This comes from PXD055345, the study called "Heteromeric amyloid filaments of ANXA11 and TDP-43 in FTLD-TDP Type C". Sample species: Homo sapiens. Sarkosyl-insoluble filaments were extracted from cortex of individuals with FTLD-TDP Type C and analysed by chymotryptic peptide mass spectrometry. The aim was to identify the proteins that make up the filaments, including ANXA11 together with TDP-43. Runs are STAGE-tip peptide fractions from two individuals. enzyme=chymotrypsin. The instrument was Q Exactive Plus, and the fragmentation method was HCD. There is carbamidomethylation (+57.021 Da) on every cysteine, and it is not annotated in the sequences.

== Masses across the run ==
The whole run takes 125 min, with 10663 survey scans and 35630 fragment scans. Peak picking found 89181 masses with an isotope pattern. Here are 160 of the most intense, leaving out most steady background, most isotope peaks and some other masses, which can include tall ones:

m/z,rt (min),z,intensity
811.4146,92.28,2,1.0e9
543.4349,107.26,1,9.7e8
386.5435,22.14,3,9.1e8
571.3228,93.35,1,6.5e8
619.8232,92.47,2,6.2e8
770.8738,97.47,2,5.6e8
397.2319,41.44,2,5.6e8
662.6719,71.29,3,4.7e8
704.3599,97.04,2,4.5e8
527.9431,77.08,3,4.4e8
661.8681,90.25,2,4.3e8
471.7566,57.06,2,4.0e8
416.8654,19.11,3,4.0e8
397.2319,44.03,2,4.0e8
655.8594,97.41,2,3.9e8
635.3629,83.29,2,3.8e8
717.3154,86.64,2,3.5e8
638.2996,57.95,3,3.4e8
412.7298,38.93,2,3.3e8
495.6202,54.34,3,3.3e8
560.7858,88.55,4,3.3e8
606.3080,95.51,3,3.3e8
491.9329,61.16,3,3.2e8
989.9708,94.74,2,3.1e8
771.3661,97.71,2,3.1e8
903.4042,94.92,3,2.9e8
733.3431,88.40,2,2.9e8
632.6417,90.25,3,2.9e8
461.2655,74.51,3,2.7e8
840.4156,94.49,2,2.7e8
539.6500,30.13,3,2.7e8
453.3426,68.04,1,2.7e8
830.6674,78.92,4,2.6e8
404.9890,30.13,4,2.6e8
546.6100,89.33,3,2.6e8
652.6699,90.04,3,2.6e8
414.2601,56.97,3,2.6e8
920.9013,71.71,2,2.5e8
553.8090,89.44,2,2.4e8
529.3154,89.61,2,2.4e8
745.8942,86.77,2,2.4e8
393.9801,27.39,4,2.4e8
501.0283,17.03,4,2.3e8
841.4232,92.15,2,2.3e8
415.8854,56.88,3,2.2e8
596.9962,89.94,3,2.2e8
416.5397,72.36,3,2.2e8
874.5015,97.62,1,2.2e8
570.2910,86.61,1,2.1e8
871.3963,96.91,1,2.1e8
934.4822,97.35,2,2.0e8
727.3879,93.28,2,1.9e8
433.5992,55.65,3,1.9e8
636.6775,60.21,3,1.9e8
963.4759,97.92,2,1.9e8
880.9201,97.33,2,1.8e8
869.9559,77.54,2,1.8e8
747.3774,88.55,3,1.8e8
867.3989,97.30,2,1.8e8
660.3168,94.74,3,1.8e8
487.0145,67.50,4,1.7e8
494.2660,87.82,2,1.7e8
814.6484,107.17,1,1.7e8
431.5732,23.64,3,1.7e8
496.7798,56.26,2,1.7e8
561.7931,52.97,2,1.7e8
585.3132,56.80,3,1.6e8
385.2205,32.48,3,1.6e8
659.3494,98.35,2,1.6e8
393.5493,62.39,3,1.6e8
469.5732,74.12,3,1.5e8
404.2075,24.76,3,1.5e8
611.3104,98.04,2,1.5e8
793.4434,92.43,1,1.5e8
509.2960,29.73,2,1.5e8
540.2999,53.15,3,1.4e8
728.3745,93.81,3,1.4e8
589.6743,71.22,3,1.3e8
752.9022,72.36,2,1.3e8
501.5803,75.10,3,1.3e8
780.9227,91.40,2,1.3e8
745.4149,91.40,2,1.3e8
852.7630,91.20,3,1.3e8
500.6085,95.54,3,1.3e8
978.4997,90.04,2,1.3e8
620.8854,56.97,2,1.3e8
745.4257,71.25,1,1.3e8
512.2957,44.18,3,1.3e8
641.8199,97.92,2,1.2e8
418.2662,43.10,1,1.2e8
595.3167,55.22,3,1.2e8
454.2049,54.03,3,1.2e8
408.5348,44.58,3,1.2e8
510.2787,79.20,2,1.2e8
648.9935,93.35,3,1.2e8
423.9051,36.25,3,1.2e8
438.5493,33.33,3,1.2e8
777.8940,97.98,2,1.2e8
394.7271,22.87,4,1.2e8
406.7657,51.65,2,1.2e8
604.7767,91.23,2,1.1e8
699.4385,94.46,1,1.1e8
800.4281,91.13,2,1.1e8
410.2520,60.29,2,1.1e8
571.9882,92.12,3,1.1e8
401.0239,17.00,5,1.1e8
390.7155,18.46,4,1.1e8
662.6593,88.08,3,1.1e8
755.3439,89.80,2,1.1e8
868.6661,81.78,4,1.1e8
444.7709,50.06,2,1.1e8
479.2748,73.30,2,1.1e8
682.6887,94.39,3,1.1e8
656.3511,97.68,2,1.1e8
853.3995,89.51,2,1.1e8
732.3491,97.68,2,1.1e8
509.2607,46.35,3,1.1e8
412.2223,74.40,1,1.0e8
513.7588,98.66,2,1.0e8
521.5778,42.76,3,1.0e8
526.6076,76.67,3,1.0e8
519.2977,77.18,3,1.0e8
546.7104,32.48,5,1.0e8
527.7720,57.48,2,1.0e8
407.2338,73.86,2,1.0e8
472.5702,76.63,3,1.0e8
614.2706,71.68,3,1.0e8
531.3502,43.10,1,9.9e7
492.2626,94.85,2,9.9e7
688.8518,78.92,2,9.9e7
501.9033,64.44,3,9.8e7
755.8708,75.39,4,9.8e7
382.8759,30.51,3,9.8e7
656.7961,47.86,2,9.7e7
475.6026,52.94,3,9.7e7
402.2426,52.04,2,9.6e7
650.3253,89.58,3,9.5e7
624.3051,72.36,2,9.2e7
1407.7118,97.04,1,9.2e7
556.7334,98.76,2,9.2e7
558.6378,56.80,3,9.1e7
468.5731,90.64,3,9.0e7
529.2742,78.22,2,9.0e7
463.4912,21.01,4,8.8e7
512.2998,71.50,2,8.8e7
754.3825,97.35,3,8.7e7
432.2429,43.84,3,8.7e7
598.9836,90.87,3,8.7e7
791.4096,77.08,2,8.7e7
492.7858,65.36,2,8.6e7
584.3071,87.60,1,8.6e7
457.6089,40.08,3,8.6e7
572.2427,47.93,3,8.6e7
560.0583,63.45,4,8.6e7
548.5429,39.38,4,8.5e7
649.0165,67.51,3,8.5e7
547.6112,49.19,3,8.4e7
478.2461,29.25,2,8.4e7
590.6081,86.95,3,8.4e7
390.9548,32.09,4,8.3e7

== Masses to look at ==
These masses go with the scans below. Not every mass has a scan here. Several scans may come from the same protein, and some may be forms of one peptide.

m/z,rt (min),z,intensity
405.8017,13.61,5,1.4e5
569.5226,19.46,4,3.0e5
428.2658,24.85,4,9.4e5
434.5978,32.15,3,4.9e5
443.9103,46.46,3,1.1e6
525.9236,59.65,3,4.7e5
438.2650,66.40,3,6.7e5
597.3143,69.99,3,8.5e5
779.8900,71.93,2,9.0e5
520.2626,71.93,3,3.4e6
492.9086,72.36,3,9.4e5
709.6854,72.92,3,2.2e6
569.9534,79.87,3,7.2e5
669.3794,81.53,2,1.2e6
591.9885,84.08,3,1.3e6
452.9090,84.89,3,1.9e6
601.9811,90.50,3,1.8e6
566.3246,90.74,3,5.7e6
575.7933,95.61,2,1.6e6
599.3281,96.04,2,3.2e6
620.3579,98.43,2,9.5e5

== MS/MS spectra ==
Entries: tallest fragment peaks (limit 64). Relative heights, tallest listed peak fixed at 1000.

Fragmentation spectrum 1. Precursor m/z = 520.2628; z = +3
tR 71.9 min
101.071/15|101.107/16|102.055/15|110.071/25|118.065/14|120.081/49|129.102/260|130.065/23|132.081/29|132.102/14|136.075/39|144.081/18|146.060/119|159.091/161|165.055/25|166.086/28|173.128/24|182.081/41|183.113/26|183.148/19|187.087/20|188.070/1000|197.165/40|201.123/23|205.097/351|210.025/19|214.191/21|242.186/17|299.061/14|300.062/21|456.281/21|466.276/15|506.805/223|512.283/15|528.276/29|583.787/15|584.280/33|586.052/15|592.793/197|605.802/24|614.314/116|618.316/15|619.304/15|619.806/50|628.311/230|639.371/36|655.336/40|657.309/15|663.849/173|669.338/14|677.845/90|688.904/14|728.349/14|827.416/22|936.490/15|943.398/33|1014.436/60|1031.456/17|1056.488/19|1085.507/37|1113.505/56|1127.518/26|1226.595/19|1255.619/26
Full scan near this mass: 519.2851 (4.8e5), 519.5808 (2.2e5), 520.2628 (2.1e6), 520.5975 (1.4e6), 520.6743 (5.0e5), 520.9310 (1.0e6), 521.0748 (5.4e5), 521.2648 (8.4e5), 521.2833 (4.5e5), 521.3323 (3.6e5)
Best candidate: KINGDWQRADAVW (fairly confident, 90%)
Ion assignments: [(101.071, "Q immonium"), (101.107, "a1"), (159.091, "W immonium"), (187.087, "y1-H2O"), (205.097, "y1"), (214.191, "a2"), (242.186, "b2"), (528.276, "b5"), (583.787, "b10-H2O²⁺"), (584.280, "b10-NH3²⁺"), (592.793, "b10²⁺"), (619.304, "b11-H2O²⁺"), (628.311, "b11²⁺"), (669.338, "b12-NH3²⁺"), (677.845, "b12²⁺"), (827.416, "y7-H2O"), (1255.619, "b11")]

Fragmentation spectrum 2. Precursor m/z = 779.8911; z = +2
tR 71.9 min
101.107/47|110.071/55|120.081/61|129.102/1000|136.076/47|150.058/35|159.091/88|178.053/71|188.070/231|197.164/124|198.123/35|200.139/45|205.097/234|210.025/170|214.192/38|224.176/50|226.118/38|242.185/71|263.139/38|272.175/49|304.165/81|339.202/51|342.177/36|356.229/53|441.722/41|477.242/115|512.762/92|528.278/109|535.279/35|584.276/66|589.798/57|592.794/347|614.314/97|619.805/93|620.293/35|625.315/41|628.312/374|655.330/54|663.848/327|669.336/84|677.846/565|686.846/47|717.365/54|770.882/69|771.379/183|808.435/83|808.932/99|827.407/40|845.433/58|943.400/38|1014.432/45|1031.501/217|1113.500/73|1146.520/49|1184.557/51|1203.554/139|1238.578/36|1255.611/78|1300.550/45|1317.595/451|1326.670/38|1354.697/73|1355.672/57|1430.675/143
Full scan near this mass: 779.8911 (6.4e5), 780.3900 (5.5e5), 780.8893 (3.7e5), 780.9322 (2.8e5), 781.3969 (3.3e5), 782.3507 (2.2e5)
Same neutral mass as scan 1, at another charge and at about the same time. Recurring here: scan 1's b2, b5, b10²⁺, b11, b11²⁺, b12²⁺ and y1.
Best candidate: KINGDWQRADAVW (confident, 99%)
Ion assignments: [(101.107, "a1"), (159.091, "W immonium"), (205.097, "y1"), (214.192, "a2"), (224.176, "b2-H2O"), (242.185, "b2"), (304.165, "y2"), (339.202, "b3-NH3"), (356.229, "b3"), (528.278, "b5"), (535.279, "b9²⁺"), (584.276, "b10-NH3²⁺"), (592.794, "b10²⁺"), (619.805, "b11-NH3²⁺"), (628.312, "b11²⁺"), (669.336, "b12-NH3²⁺"), (677.846, "b12²⁺"), (717.365, "y6"), (770.882, "precursor-H2O²⁺"), (771.379, "precursor-NH3²⁺"), (827.407, "y7-H2O"), (845.433, "y7"), (1031.501, "y8"), (1146.520, "y9"), (1203.554, "y10"), (1238.578, "b11-NH3"), (1255.611, "b11"), (1317.595, "y11"), (1354.697, "b12"), (1430.675, "y12")]

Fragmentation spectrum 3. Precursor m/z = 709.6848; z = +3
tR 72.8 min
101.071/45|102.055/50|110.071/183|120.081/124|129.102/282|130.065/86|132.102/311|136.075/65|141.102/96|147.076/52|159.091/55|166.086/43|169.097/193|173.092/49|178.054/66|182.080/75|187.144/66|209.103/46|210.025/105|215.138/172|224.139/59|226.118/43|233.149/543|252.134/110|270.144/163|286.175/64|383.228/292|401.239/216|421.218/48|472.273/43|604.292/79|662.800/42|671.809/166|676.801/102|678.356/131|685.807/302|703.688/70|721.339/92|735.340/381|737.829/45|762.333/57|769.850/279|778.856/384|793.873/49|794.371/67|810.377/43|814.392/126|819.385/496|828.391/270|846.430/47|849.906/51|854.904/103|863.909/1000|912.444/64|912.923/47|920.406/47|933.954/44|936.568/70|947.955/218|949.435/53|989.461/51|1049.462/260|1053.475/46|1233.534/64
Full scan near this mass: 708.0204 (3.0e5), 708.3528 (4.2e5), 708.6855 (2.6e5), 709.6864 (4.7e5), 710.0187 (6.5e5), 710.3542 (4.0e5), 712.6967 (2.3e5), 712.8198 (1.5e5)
Best candidate: SSSSREQWTPSHVSVAPATL (confident, 99%)
Ion assignments: [(101.071, "Q immonium"), (102.055, "E immonium"), (110.071, "H immonium"), (132.102, "y1"), (141.102, "internal AP-CO"), (147.076, "a2"), (159.091, "W immonium"), (169.097, "internal AP"), (173.092, "internal AT"), (215.138, "y2-H2O"), (233.149, "y2"), (252.134, "internal PAT-H2O"), (270.144, "internal PAT"), (286.175, "y3-H2O"), (383.228, "y4-H2O"), (401.239, "y4"), (421.218, "internal PSHV"), (472.273, "y5"), (676.801, "b12-H2O²⁺"), (685.807, "b12²⁺"), (703.688, "precursor-H2O³⁺"), (735.340, "b13²⁺"), (762.333, "b7"), (769.850, "b14-H2O²⁺"), (778.856, "b14²⁺"), (819.385, "b15-H2O²⁺"), (828.391, "b15²⁺"), (854.904, "b16-H2O²⁺"), (863.909, "b16²⁺"), (947.955, "b18²⁺"), (1049.462, "b9")]

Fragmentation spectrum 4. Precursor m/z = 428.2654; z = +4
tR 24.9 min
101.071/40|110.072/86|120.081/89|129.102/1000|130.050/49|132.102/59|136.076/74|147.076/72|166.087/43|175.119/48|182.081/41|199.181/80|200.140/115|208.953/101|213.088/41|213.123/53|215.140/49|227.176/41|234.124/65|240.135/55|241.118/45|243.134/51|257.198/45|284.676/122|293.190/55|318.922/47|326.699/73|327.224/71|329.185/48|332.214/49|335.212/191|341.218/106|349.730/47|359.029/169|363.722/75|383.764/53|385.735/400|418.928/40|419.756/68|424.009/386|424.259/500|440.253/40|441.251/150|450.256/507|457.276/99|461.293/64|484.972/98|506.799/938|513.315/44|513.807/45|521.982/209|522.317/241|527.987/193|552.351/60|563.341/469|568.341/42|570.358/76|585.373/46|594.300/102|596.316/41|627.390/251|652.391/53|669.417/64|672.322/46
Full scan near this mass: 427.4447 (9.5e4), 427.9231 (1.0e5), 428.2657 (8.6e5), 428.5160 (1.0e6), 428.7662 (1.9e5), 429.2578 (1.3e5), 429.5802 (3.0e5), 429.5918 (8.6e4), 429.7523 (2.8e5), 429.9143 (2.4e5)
Best candidate: KEAKKIIETPGIRAR (confident, 99%)
Ion assignments: [(175.119, "y1"), (199.181, "internal II-CO"), (200.140, "internal AK"), (215.140, "internal IE-CO"), (227.176, "internal II"), (240.135, "b2-H2O"), (241.118, "b2-NH3"), (243.134, "internal IE"), (257.198, "internal KK"), (284.676, "b5-NH3²⁺"), (293.190, "b5²⁺"), (326.699, "y6-NH3²⁺"), (329.185, "b3"), (335.212, "y6²⁺"), (341.218, "b6-NH3²⁺"), (349.730, "b6²⁺"), (385.735, "y7²⁺"), (424.009, "precursor-NH3⁴⁺"), (424.259, "precursor-NH3⁴⁺+i"), (440.253, "b4-NH3"), (441.251, "y8-H2O²⁺"), (450.256, "y8²⁺"), (457.276, "b4"), (461.293, "y12³⁺"), (484.972, "y13³⁺"), (506.799, "y9²⁺"), (527.987, "y14³⁺"), (563.341, "y10²⁺"), (568.341, "b5-NH3"), (585.373, "b5"), (627.390, "y11²⁺"), (652.391, "y6-NH3"), (669.417, "y6")]

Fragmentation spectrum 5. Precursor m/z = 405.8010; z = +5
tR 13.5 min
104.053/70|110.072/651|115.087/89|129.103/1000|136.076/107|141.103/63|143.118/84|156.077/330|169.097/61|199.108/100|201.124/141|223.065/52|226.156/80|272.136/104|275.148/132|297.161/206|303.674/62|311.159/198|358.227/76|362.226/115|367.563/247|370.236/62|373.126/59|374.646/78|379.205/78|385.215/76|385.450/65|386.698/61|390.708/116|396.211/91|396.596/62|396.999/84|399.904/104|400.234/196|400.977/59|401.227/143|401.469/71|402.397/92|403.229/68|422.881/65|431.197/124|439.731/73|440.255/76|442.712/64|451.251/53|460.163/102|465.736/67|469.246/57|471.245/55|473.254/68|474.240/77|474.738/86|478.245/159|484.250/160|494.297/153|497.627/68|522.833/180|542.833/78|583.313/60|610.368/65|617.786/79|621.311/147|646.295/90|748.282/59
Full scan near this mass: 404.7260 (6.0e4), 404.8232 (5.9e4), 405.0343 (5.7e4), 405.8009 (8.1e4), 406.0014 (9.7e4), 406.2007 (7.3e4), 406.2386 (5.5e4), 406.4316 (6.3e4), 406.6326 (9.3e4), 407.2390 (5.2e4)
Best candidate: TRPEHLGSSAKIKCSGCH (confident, 99%)
Ion assignments: [(110.072, "H immonium"), (156.077, "y1"), (311.159, "b5²⁺"), (373.126, "y3"), (374.646, "y6²⁺"), (396.211, "b7²⁺"), (402.397, "precursor-NH3⁵⁺"), (431.197, "y7²⁺"), (439.731, "b8²⁺"), (460.163, "y4"), (474.240, "b9-H2O²⁺"), (474.738, "b9-NH3²⁺"), (484.250, "b4"), (617.786, "y11²⁺"), (621.311, "b5"), (646.295, "y12²⁺"), (748.282, "y6")]

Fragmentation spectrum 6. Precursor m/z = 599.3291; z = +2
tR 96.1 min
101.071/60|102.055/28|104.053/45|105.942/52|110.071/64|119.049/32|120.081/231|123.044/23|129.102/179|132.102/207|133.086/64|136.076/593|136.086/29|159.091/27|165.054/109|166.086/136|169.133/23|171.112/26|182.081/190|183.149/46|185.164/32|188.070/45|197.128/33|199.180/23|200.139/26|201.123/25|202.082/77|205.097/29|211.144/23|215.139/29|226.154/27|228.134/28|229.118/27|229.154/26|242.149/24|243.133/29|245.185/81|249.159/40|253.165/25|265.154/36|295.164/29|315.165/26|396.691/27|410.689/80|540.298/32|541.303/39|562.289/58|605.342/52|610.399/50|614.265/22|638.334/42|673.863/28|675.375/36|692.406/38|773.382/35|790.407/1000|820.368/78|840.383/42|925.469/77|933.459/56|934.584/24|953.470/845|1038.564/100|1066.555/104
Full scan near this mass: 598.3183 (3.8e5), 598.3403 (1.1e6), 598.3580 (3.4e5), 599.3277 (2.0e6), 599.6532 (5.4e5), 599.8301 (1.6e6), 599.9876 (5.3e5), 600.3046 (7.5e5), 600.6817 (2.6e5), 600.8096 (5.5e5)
Best candidate: IRYELDYIL (fairly confident, 95%)
Ion assignments: [(102.055, "E immonium"), (132.102, "y1"), (136.076, "Y immonium"), (201.123, "internal LD-CO"), (215.139, "internal EL-CO"), (229.118, "internal LD"), (243.133, "internal EL"), (245.185, "y2"), (253.165, "b2-NH3"), (675.375, "b5"), (773.382, "b6-NH3"), (790.407, "b6"), (925.469, "a7"), (953.470, "b7"), (1038.564, "a8"), (1066.555, "b8")]

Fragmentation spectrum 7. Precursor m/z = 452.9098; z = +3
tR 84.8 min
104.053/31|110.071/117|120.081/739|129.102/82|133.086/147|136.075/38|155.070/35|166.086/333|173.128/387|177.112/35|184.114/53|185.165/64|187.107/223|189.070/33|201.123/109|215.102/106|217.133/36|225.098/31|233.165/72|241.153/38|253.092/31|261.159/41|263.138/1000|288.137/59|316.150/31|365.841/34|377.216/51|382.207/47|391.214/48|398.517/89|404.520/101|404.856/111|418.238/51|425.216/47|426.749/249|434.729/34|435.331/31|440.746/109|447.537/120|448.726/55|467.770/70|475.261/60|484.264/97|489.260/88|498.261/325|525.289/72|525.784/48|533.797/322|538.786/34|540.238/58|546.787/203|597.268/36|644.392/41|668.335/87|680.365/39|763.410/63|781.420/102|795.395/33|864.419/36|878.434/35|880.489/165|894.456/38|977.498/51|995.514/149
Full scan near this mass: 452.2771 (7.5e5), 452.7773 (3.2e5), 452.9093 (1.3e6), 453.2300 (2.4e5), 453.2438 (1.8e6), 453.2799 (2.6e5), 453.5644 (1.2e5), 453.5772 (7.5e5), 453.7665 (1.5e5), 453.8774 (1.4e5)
Best candidate: SLDHSKLVDVPF (confident, 99%)
Ion assignments: [(110.071, "H immonium"), (120.081, "F immonium"), (166.086, "y1"), (173.128, "a2"), (187.107, "internal VD-CO"), (201.123, "b2"), (215.102, "internal VD"), (225.098, "internal HS"), (253.092, "internal DH"), (263.138, "y2"), (316.150, "b3"), (382.207, "b7-H2O²⁺"), (391.214, "b7²⁺"), (440.746, "b8²⁺"), (489.260, "b9-H2O²⁺"), (498.261, "b9²⁺"), (538.786, "b10-H2O²⁺"), (540.238, "b5"), (668.335, "b6"), (763.410, "b7-H2O"), (781.420, "b7"), (880.489, "b8"), (977.498, "b9-H2O"), (995.514, "b9")]

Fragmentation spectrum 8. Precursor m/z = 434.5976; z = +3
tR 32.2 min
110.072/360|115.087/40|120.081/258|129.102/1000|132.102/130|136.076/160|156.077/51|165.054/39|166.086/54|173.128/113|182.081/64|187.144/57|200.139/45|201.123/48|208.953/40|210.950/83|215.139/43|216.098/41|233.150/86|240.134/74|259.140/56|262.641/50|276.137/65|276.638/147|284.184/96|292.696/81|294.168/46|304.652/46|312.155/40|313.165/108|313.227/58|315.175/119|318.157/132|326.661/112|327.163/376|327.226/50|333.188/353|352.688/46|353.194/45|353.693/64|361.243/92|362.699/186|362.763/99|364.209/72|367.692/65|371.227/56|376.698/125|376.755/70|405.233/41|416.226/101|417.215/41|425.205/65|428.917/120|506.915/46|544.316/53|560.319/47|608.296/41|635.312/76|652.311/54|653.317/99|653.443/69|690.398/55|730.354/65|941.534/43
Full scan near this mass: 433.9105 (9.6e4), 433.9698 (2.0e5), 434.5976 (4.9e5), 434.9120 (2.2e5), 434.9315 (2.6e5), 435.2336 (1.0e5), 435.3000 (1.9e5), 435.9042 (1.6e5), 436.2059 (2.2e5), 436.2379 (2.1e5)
Best candidate: KQKNIDTIKTL (fairly confident, 90%)
Ion assignments: [(120.081, "b2-H2O²⁺"), (132.102, "y1"), (215.139, "y2-H2O"), (233.150, "y2"), (240.134, "b2-NH3"), (361.243, "y3"), (364.209, "b6²⁺"), (428.917, "precursor-NH3³⁺"), (690.398, "y6"), (941.534, "b8")]

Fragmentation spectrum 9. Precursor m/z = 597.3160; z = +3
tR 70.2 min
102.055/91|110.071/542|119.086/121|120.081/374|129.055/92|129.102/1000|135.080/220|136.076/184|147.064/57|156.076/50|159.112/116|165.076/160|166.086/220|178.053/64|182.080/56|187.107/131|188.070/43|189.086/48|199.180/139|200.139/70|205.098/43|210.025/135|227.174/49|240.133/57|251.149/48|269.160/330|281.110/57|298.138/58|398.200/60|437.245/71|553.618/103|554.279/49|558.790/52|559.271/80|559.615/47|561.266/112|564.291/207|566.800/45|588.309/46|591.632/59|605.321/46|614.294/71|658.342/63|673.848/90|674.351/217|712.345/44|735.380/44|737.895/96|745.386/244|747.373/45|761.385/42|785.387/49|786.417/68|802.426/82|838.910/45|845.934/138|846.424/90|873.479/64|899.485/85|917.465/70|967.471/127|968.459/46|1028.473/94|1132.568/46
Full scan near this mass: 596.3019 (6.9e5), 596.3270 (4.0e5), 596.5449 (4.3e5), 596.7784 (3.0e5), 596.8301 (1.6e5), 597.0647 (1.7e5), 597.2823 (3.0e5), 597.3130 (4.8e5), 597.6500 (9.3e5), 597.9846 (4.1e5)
Best candidate: VSEKDVTSAKALYEHL (confident, 99%)
Ion assignments: [(102.055, "E immonium"), (110.071, "H immonium"), (136.076, "Y immonium"), (159.112, "a2"), (187.107, "b2"), (189.086, "internal TS"), (200.139, "internal AK"), (251.149, "y2-H2O"), (269.160, "y2"), (298.138, "b3-H2O"), (398.200, "y3"), (437.245, "y7²⁺"), (558.790, "b11²⁺"), (559.271, "b5"), (561.266, "y4"), (564.291, "y15³⁺"), (566.800, "y10²⁺"), (591.632, "precursor-NH3³⁺"), (658.342, "b6"), (673.848, "y12²⁺"), (674.351, "y5"), (737.895, "y13²⁺"), (745.386, "y6"), (761.385, "b14²⁺"), (802.426, "y14²⁺"), (845.934, "y15²⁺"), (846.424, "b8"), (873.479, "y7"), (917.465, "b9")]

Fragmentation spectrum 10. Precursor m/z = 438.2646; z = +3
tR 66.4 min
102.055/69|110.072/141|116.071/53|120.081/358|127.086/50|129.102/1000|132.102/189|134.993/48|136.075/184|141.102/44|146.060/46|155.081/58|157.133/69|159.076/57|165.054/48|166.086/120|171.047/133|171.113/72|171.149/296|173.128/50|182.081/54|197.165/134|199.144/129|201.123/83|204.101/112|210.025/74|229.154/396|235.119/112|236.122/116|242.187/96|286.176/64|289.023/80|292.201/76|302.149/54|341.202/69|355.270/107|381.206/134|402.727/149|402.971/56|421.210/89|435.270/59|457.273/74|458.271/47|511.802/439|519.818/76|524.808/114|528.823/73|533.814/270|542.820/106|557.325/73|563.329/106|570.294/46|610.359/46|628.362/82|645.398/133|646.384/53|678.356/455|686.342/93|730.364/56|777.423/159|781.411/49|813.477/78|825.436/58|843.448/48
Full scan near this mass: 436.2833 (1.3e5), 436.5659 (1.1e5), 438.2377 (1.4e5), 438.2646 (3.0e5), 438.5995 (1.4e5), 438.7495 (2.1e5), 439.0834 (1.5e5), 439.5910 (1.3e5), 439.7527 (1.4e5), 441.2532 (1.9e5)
Best candidate: KILSDAKLGTGPL (confident, 99%)
Ion assignments: [(132.102, "y1"), (229.154, "y2"), (242.187, "b2"), (286.176, "y3"), (355.270, "b3"), (533.814, "b11-H2O²⁺"), (542.820, "b11²⁺"), (557.325, "b5"), (610.359, "b6-H2O"), (628.362, "b6")]

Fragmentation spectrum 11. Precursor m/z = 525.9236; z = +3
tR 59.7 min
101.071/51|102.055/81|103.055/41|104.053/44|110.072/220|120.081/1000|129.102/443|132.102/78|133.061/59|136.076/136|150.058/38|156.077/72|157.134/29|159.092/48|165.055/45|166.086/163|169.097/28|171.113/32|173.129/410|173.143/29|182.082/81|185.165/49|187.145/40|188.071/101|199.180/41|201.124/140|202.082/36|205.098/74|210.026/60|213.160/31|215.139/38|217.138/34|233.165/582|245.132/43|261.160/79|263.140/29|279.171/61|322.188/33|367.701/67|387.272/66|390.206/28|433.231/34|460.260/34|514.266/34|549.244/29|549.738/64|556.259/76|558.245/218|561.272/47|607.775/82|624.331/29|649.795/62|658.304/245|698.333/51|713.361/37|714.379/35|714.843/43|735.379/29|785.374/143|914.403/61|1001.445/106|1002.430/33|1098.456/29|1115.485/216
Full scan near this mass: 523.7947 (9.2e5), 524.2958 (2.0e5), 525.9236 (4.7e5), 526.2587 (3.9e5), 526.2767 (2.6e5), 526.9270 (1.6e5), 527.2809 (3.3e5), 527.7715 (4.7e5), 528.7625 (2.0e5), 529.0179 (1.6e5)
Best candidate: FITVNSESHREAW (confident, 99%)
Ion assignments: [(102.055, "E immonium"), (110.072, "H immonium"), (120.081, "F immonium"), (159.092, "W immonium"), (173.129, "internal TV-CO"), (187.145, "internal IT-CO"), (201.124, "internal TV"), (202.082, "internal NS"), (205.098, "y1"), (215.139, "internal IT"), (233.165, "a2"), (261.160, "b2"), (549.244, "y9-H2O²⁺"), (549.738, "y9-NH3²⁺"), (558.245, "y9²⁺"), (561.272, "y4"), (607.775, "y10²⁺"), (649.795, "y11-NH3²⁺"), (658.304, "y11²⁺"), (698.333, "y5"), (714.843, "y12²⁺"), (785.374, "y6"), (914.403, "y7"), (1001.445, "y8"), (1098.456, "y9-NH3"), (1115.485, "y9")]

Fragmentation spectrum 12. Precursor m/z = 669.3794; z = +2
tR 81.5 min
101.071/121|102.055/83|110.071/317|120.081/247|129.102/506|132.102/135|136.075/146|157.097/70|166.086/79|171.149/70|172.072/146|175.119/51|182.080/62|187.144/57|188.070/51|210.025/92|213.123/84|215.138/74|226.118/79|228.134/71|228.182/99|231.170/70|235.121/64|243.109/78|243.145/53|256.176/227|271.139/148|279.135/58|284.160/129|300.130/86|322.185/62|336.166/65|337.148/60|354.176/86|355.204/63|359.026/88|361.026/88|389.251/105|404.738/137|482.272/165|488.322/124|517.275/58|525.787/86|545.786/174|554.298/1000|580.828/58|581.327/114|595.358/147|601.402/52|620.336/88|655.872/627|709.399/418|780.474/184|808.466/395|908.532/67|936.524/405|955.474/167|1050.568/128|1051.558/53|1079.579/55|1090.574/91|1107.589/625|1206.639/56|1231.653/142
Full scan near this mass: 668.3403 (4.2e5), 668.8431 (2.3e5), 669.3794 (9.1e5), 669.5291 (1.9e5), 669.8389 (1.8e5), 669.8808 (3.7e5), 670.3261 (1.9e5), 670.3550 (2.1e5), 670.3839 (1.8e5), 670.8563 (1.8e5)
Best candidate: RVPELNVQNGVL (confident, 99%)
Ion assignments: [(101.071, "Q immonium"), (102.055, "E immonium"), (129.102, "internal GV-CO"), (132.102, "y1"), (157.097, "internal GV"), (172.072, "internal NG"), (228.134, "internal LN"), (228.182, "a2"), (231.170, "y2"), (243.109, "internal QN"), (256.176, "b2"), (271.139, "internal NGV"), (300.130, "internal QNG"), (355.204, "b6²⁺"), (404.738, "b7²⁺"), (482.272, "b4"), (517.275, "b9-NH3²⁺"), (525.787, "b9²⁺"), (545.786, "b10-NH3²⁺"), (554.298, "b10²⁺"), (595.358, "b5"), (709.399, "b6"), (780.474, "a7"), (808.466, "b7"), (908.532, "a8"), (936.524, "b8"), (1050.568, "b9"), (1107.589, "b10")]

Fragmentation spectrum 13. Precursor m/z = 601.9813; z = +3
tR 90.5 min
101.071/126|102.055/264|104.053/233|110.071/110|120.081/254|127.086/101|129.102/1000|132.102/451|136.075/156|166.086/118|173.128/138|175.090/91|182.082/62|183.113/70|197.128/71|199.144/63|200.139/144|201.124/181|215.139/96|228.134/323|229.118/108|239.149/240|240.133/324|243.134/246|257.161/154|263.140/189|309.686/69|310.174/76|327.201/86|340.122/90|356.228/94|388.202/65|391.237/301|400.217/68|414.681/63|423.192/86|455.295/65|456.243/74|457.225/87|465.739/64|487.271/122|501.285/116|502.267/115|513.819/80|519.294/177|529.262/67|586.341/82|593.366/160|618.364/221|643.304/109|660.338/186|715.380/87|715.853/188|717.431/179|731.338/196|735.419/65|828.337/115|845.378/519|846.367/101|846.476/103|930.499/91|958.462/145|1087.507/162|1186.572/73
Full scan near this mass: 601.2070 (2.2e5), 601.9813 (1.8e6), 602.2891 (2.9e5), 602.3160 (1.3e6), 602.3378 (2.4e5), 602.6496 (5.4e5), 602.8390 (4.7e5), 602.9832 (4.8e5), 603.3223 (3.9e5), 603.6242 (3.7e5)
Best candidate: AMKGDVENIEVVQKML (confident, 98%)
Ion assignments: [(101.071, "Q immonium"), (102.055, "E immonium"), (104.053, "M immonium"), (132.102, "y1"), (175.090, "a2"), (263.140, "y2"), (309.686, "y5²⁺"), (327.201, "internal VVQ"), (356.228, "internal VQK"), (388.202, "b4"), (391.237, "y3"), (400.217, "internal KGDV"), (414.681, "b8-NH3²⁺"), (423.192, "b8²⁺"), (455.295, "internal VVQK"), (456.243, "internal VENI"), (487.271, "internal VQKM"), (501.285, "y4-H2O"), (502.267, "y4-NH3"), (519.294, "y4"), (618.364, "y5"), (717.431, "y6"), (731.338, "b7"), (845.378, "b8"), (846.476, "y7"), (958.462, "b9"), (1087.507, "b10"), (1186.572, "b11")]

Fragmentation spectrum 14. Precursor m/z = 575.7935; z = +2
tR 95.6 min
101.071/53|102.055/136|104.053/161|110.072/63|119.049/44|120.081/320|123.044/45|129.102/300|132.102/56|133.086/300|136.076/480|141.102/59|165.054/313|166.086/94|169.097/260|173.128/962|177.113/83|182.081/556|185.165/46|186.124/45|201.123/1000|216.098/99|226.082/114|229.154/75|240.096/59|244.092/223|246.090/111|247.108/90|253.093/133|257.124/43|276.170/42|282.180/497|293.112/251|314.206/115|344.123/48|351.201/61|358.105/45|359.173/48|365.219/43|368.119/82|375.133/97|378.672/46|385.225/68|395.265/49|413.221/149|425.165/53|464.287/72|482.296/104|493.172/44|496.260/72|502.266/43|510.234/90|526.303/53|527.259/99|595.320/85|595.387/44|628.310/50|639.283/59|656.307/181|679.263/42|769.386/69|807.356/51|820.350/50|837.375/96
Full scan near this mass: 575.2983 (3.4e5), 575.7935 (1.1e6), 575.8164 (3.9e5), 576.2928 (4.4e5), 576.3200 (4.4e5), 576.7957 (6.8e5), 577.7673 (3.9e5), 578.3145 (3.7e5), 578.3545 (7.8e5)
Best candidate: TVLPALMNEY (confident, 99%)
Ion assignments: [(102.055, "E immonium"), (104.053, "M immonium"), (136.076, "Y immonium"), (141.102, "internal PA-CO"), (169.097, "internal PA"), (173.128, "a2"), (182.081, "y1"), (201.123, "b2"), (216.098, "internal NE-CO"), (226.082, "internal NE-H2O"), (244.092, "internal NE"), (246.090, "internal MN"), (282.180, "internal LPA"), (293.112, "y2-H2O"), (314.206, "b3"), (359.173, "internal LMN"), (375.133, "internal MNE"), (395.265, "internal LPAL"), (413.221, "internal PALM"), (425.165, "y3"), (464.287, "b5-H2O"), (482.296, "b5"), (595.387, "b6"), (656.307, "internal PALMNE"), (820.350, "y7-NH3"), (837.375, "y7")]

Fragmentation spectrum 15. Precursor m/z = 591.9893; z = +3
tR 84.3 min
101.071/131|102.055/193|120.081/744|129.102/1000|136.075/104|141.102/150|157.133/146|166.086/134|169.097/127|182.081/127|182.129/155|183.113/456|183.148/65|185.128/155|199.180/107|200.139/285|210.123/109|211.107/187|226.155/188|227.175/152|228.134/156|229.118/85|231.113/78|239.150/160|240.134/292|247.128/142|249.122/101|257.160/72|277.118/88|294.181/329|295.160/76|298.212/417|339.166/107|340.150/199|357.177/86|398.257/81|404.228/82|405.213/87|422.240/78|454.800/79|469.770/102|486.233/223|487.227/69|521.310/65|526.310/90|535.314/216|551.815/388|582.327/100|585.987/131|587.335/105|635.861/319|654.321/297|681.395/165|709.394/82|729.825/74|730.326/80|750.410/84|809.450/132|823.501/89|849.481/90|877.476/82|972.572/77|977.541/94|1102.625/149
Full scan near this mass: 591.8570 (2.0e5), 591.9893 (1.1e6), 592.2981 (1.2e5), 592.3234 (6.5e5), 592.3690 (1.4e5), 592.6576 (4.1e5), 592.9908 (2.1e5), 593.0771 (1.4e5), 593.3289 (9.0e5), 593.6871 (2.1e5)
Best candidate: QVEFPAPKNELVQKF (confident, 99%)
Ion assignments: [(101.071, "a1"), (102.055, "E immonium"), (120.081, "F immonium"), (141.102, "internal PA-CO"), (166.086, "y1"), (169.097, "internal PA"), (200.139, "a2"), (210.123, "b2-H2O"), (211.107, "b2-NH3"), (226.155, "internal PK"), (228.134, "b2"), (229.118, "internal VE"), (249.122, "internal EF-CO"), (257.160, "internal QK"), (277.118, "internal EF"), (294.181, "y2"), (339.166, "b3-H2O"), (340.150, "b3-NH3"), (357.177, "b3"), (404.228, "y3-H2O"), (405.213, "y3-NH3"), (422.240, "y3"), (486.233, "b4-H2O"), (521.310, "y4"), (551.815, "y9²⁺"), (582.327, "internal PKNEL"), (585.987, "precursor-H2O³⁺"), (587.335, "y10²⁺"), (635.861, "y11²⁺"), (654.321, "b6-H2O"), (681.395, "internal PKNELV"), (709.394, "y12²⁺"), (877.476, "y7"), (1102.625, "y9")]

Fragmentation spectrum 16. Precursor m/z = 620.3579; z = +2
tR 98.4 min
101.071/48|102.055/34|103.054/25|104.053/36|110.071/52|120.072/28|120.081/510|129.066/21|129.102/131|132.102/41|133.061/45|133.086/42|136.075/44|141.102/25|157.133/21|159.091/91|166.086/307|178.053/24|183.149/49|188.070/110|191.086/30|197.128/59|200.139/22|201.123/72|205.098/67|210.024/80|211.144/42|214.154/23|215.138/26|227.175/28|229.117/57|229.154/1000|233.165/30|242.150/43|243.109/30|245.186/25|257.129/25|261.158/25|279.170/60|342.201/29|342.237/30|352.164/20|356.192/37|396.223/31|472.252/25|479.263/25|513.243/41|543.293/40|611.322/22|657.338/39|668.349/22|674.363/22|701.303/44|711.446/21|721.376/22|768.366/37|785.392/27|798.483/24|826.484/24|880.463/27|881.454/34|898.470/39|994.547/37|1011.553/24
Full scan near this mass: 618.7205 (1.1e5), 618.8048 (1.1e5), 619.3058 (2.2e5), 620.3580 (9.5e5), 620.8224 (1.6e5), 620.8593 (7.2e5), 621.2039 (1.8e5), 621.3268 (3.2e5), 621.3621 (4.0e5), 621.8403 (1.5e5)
Best candidate: GAGPLFNQILPL (confident, 99%)
Ion assignments: [(101.071, "a2"), (120.081, "F immonium"), (129.066, "b2"), (132.102, "y1"), (211.144, "y2-H2O"), (214.154, "internal QI-CO"), (227.175, "internal IL"), (229.154, "y2"), (233.165, "internal LF-CO"), (242.150, "internal QI"), (243.109, "internal NQ"), (261.158, "internal LF"), (342.237, "y3"), (356.192, "internal NQI"), (396.223, "b5"), (472.252, "internal PLFN"), (543.293, "b6"), (657.338, "b7"), (768.366, "b8-NH3"), (785.392, "b8"), (880.463, "b9-H2O"), (881.454, "b9-NH3"), (898.470, "b9"), (994.547, "b10-NH3"), (1011.553, "b10")]

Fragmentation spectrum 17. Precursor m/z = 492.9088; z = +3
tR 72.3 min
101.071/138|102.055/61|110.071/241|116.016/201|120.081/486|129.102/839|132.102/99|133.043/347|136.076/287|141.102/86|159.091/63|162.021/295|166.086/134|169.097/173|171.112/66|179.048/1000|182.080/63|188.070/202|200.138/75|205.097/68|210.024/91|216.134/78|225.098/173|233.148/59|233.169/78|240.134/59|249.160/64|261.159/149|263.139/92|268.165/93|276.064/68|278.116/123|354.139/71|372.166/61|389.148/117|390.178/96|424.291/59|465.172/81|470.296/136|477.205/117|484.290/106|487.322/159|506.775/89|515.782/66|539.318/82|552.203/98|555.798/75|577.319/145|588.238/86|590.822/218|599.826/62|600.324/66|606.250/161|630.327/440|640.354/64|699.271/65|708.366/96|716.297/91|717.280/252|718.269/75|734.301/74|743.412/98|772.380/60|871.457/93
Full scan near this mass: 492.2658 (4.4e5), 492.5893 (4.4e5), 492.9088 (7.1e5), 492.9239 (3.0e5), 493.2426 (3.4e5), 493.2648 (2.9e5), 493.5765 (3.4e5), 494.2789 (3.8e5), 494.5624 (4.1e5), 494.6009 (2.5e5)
Best candidate: KLLDCLQESHSF (confident, 99%)
Ion assignments: [(101.071, "Q immonium"), (102.055, "E immonium"), (110.071, "H immonium"), (120.081, "F immonium"), (133.043, "C(cam) immonium"), (166.086, "y1"), (354.139, "internal ESH"), (372.166, "y3-H2O"), (389.148, "internal LDC"), (390.178, "y3"), (470.296, "b4"), (477.205, "y4"), (588.238, "y5-H2O"), (606.250, "y5"), (630.327, "b5"), (716.297, "y6-H2O"), (717.280, "y6-NH3"), (734.301, "y6"), (743.412, "b6"), (871.457, "b7")]

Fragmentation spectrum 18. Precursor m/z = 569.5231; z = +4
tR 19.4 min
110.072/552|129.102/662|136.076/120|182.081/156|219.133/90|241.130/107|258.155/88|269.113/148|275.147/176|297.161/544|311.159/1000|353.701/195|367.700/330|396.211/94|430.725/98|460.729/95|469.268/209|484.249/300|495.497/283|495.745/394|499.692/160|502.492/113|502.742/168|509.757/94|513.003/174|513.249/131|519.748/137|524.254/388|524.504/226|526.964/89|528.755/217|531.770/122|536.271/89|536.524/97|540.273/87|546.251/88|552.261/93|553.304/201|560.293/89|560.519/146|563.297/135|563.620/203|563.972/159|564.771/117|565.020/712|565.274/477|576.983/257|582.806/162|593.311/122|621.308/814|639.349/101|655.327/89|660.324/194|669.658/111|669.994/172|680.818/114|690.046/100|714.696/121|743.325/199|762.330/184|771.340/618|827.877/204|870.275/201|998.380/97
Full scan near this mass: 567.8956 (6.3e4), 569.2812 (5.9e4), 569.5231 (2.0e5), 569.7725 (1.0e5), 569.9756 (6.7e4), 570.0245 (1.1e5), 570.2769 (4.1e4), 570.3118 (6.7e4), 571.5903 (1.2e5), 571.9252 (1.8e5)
Relative to scan 5, this peptide measures about 250.09 Da heavier. The peaks in common include scan 5's b4, b5, b5²⁺ and b7²⁺. Shifted by that mass, divided by the ion's charge: that scan's y6 to 998.380 (y8 here), y6²⁺ to 499.692 (y8²⁺ here), y12²⁺ to 771.340 (y14²⁺ here).
Best candidate: TRPEHLGSSAKIKCSGCHSY (confident, 99%)
Ion assignments: [(110.072, "H immonium"), (136.076, "Y immonium"), (182.081, "y1"), (241.130, "b2-NH3"), (258.155, "b2"), (269.113, "y2"), (311.159, "b5²⁺"), (367.700, "b6²⁺"), (396.211, "b7²⁺"), (430.725, "b8-H2O²⁺"), (469.268, "b13³⁺"), (484.249, "b4"), (499.692, "y8²⁺"), (509.757, "b10-H2O²⁺"), (552.261, "y15³⁺"), (565.020, "precursor-H2O⁴⁺"), (565.274, "precursor-H2O⁴⁺+i"), (582.806, "b11²⁺"), (593.311, "a5"), (621.308, "b5"), (639.349, "b12²⁺"), (669.658, "b18³⁺"), (669.994, "b18³⁺+i"), (762.330, "y14-H2O²⁺"), (771.340, "y14²⁺"), (827.877, "y15²⁺"), (870.275, "y7"), (998.380, "y8")]

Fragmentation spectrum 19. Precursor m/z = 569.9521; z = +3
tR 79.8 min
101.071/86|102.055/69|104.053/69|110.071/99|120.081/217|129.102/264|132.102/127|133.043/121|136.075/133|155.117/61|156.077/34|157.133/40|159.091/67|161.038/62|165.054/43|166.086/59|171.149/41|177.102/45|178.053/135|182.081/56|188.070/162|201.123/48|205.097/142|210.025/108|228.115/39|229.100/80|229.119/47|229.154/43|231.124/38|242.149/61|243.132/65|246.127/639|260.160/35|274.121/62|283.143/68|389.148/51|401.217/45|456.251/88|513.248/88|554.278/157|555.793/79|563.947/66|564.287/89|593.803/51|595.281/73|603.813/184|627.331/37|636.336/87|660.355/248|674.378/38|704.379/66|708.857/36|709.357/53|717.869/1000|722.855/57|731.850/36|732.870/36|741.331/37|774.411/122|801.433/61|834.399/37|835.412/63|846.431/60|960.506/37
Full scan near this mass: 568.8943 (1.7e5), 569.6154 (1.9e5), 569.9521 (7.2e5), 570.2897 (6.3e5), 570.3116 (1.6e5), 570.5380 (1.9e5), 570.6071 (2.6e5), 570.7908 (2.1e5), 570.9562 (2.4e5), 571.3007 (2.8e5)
Best candidate: CIDLVGRIADRGAEY (confident, 99%)
Ion assignments: [(102.055, "E immonium"), (133.043, "a1"), (136.075, "Y immonium"), (182.081, "y1"), (201.123, "internal ID-CO"), (229.119, "internal ID"), (246.127, "a2"), (274.121, "b2"), (389.148, "b3"), (554.278, "y10²⁺"), (563.947, "precursor-H2O³⁺"), (564.287, "precursor-H2O³⁺+i"), (595.281, "y5"), (603.813, "y11²⁺"), (660.355, "y12²⁺"), (708.857, "y13-H2O²⁺"), (709.357, "y13-NH3²⁺"), (717.869, "y13²⁺"), (774.411, "y14²⁺")]

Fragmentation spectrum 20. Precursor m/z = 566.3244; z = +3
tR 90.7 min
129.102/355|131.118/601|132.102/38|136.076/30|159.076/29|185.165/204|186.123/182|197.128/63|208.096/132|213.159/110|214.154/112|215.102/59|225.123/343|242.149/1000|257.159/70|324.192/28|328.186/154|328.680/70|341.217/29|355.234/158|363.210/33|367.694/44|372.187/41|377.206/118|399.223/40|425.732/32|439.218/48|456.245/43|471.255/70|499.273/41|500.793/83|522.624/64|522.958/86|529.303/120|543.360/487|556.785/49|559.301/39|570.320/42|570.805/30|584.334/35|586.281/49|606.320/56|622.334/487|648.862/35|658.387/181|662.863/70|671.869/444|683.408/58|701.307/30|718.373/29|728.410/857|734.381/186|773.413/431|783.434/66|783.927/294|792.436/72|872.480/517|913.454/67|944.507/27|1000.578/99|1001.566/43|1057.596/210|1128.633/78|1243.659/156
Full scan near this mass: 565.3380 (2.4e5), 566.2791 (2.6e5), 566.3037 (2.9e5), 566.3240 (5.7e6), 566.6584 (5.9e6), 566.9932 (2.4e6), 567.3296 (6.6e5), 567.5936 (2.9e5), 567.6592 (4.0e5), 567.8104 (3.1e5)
Best candidate: LQLVDAGKVDDARALL (confident, 99%)
Ion assignments: [(132.102, "y1"), (185.165, "internal LV-CO"), (186.123, "internal GK"), (213.159, "internal LV"), (214.154, "a2"), (215.102, "internal VD"), (225.123, "b2-NH3"), (242.149, "b2"), (257.159, "internal AGK"), (328.186, "internal LVD"), (341.217, "internal QLV"), (355.234, "b3"), (372.187, "internal DAGK"), (399.223, "internal LVDA"), (456.245, "internal QLVD"), (500.793, "y9²⁺"), (529.303, "y10²⁺"), (543.360, "y5"), (622.334, "y12²⁺"), (658.387, "y6"), (662.863, "y13-H2O²⁺"), (671.869, "y13²⁺"), (718.373, "b14-NH3²⁺"), (728.410, "y14²⁺"), (773.413, "y7"), (783.434, "b15²⁺"), (783.927, "y15-NH3²⁺"), (792.436, "y15²⁺"), (872.480, "y8"), (1000.578, "y9"), (1057.596, "y10"), (1128.633, "y11"), (1243.659, "y12")]

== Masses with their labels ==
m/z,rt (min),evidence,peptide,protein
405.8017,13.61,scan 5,TRPEHLGSSAKIKCSGCH,USP22
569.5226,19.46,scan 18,TRPEHLGSSAKIKCSGCHSY,USP22
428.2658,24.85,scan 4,KEAKKIIETPGIRAR,LRPPRC
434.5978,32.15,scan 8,KQKNIDTIKTL,ARFGEF2 (or a close relative)
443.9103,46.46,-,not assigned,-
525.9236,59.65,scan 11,FITVNSESHREAW,ARFGEF2
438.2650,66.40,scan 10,KILSDAKLGTGPL,P2RY12
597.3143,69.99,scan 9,VSEKDVTSAKALYEHL,LRPPRC
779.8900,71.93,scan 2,KINGDWQRADAVW,LRPPRC
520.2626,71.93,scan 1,KINGDWQRADAVW,LRPPRC
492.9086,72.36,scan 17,KLLDCLQESHSF,ARFGEF2
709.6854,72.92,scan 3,SSSSREQWTPSHVSVAPATL,APBB1
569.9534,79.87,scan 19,CIDLVGRIADRGAEY,SF3B1
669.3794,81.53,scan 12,RVPELNVQNGVL,SF3B1
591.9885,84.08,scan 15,QVEFPAPKNELVQKF,APBB1
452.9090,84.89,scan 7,SLDHSKLVDVPF,APBB1
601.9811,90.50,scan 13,AMKGDVENIEVVQKML,LRPPRC
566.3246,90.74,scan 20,LQLVDAGKVDDARALL,LRPPRC
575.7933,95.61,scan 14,TVLPALMNEY,SF3B1
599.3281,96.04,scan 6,IRYELDYIL,SF3B1
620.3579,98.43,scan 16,GAGPLFNQILPL,SF3B1

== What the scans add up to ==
- Scans 1, 2, 4, 9, 13 and 20: 5 peptides of Leucine-rich PPR motif-containing protein, mitochondrial (LRPPRC, P42704). These scans cover residues 905-919, 966-978, 1150-1165, 1259-1274 and 1329-1344 of its 1394 residues.
- Scans 3, 7 and 15: 3 peptides of Amyloid beta precursor protein binding family B member 1 (APBB1, O00213). These scans cover residues 517-543 and 571-590 of its 710 residues.
- Scans 5 and 18: 2 peptides of Ubiquitin carboxyl-terminal hydrolase 22 (USP22, Q9UPT9). These scans cover residues 370-389 of its 525 residues.
- Scans 6, 12, 14, 16 and 19: 5 peptides of Splicing factor 3B subunit 1 (SF3B1, O75533). These scans cover residues 527-538, 1035-1049, 1127-1148 and 1296-1304 of its 1304 residues.
- Scans 8, 11 and 17: 3 peptides of Brefeldin A-inhibited guanine nucleotide-exchange protein 2 (ARFGEF2, Q9Y6D5). These scans cover residues 964-974, 1613-1624 and 1697-1709 of its 1785 residues. 1 of the peptides could also come from a close relative.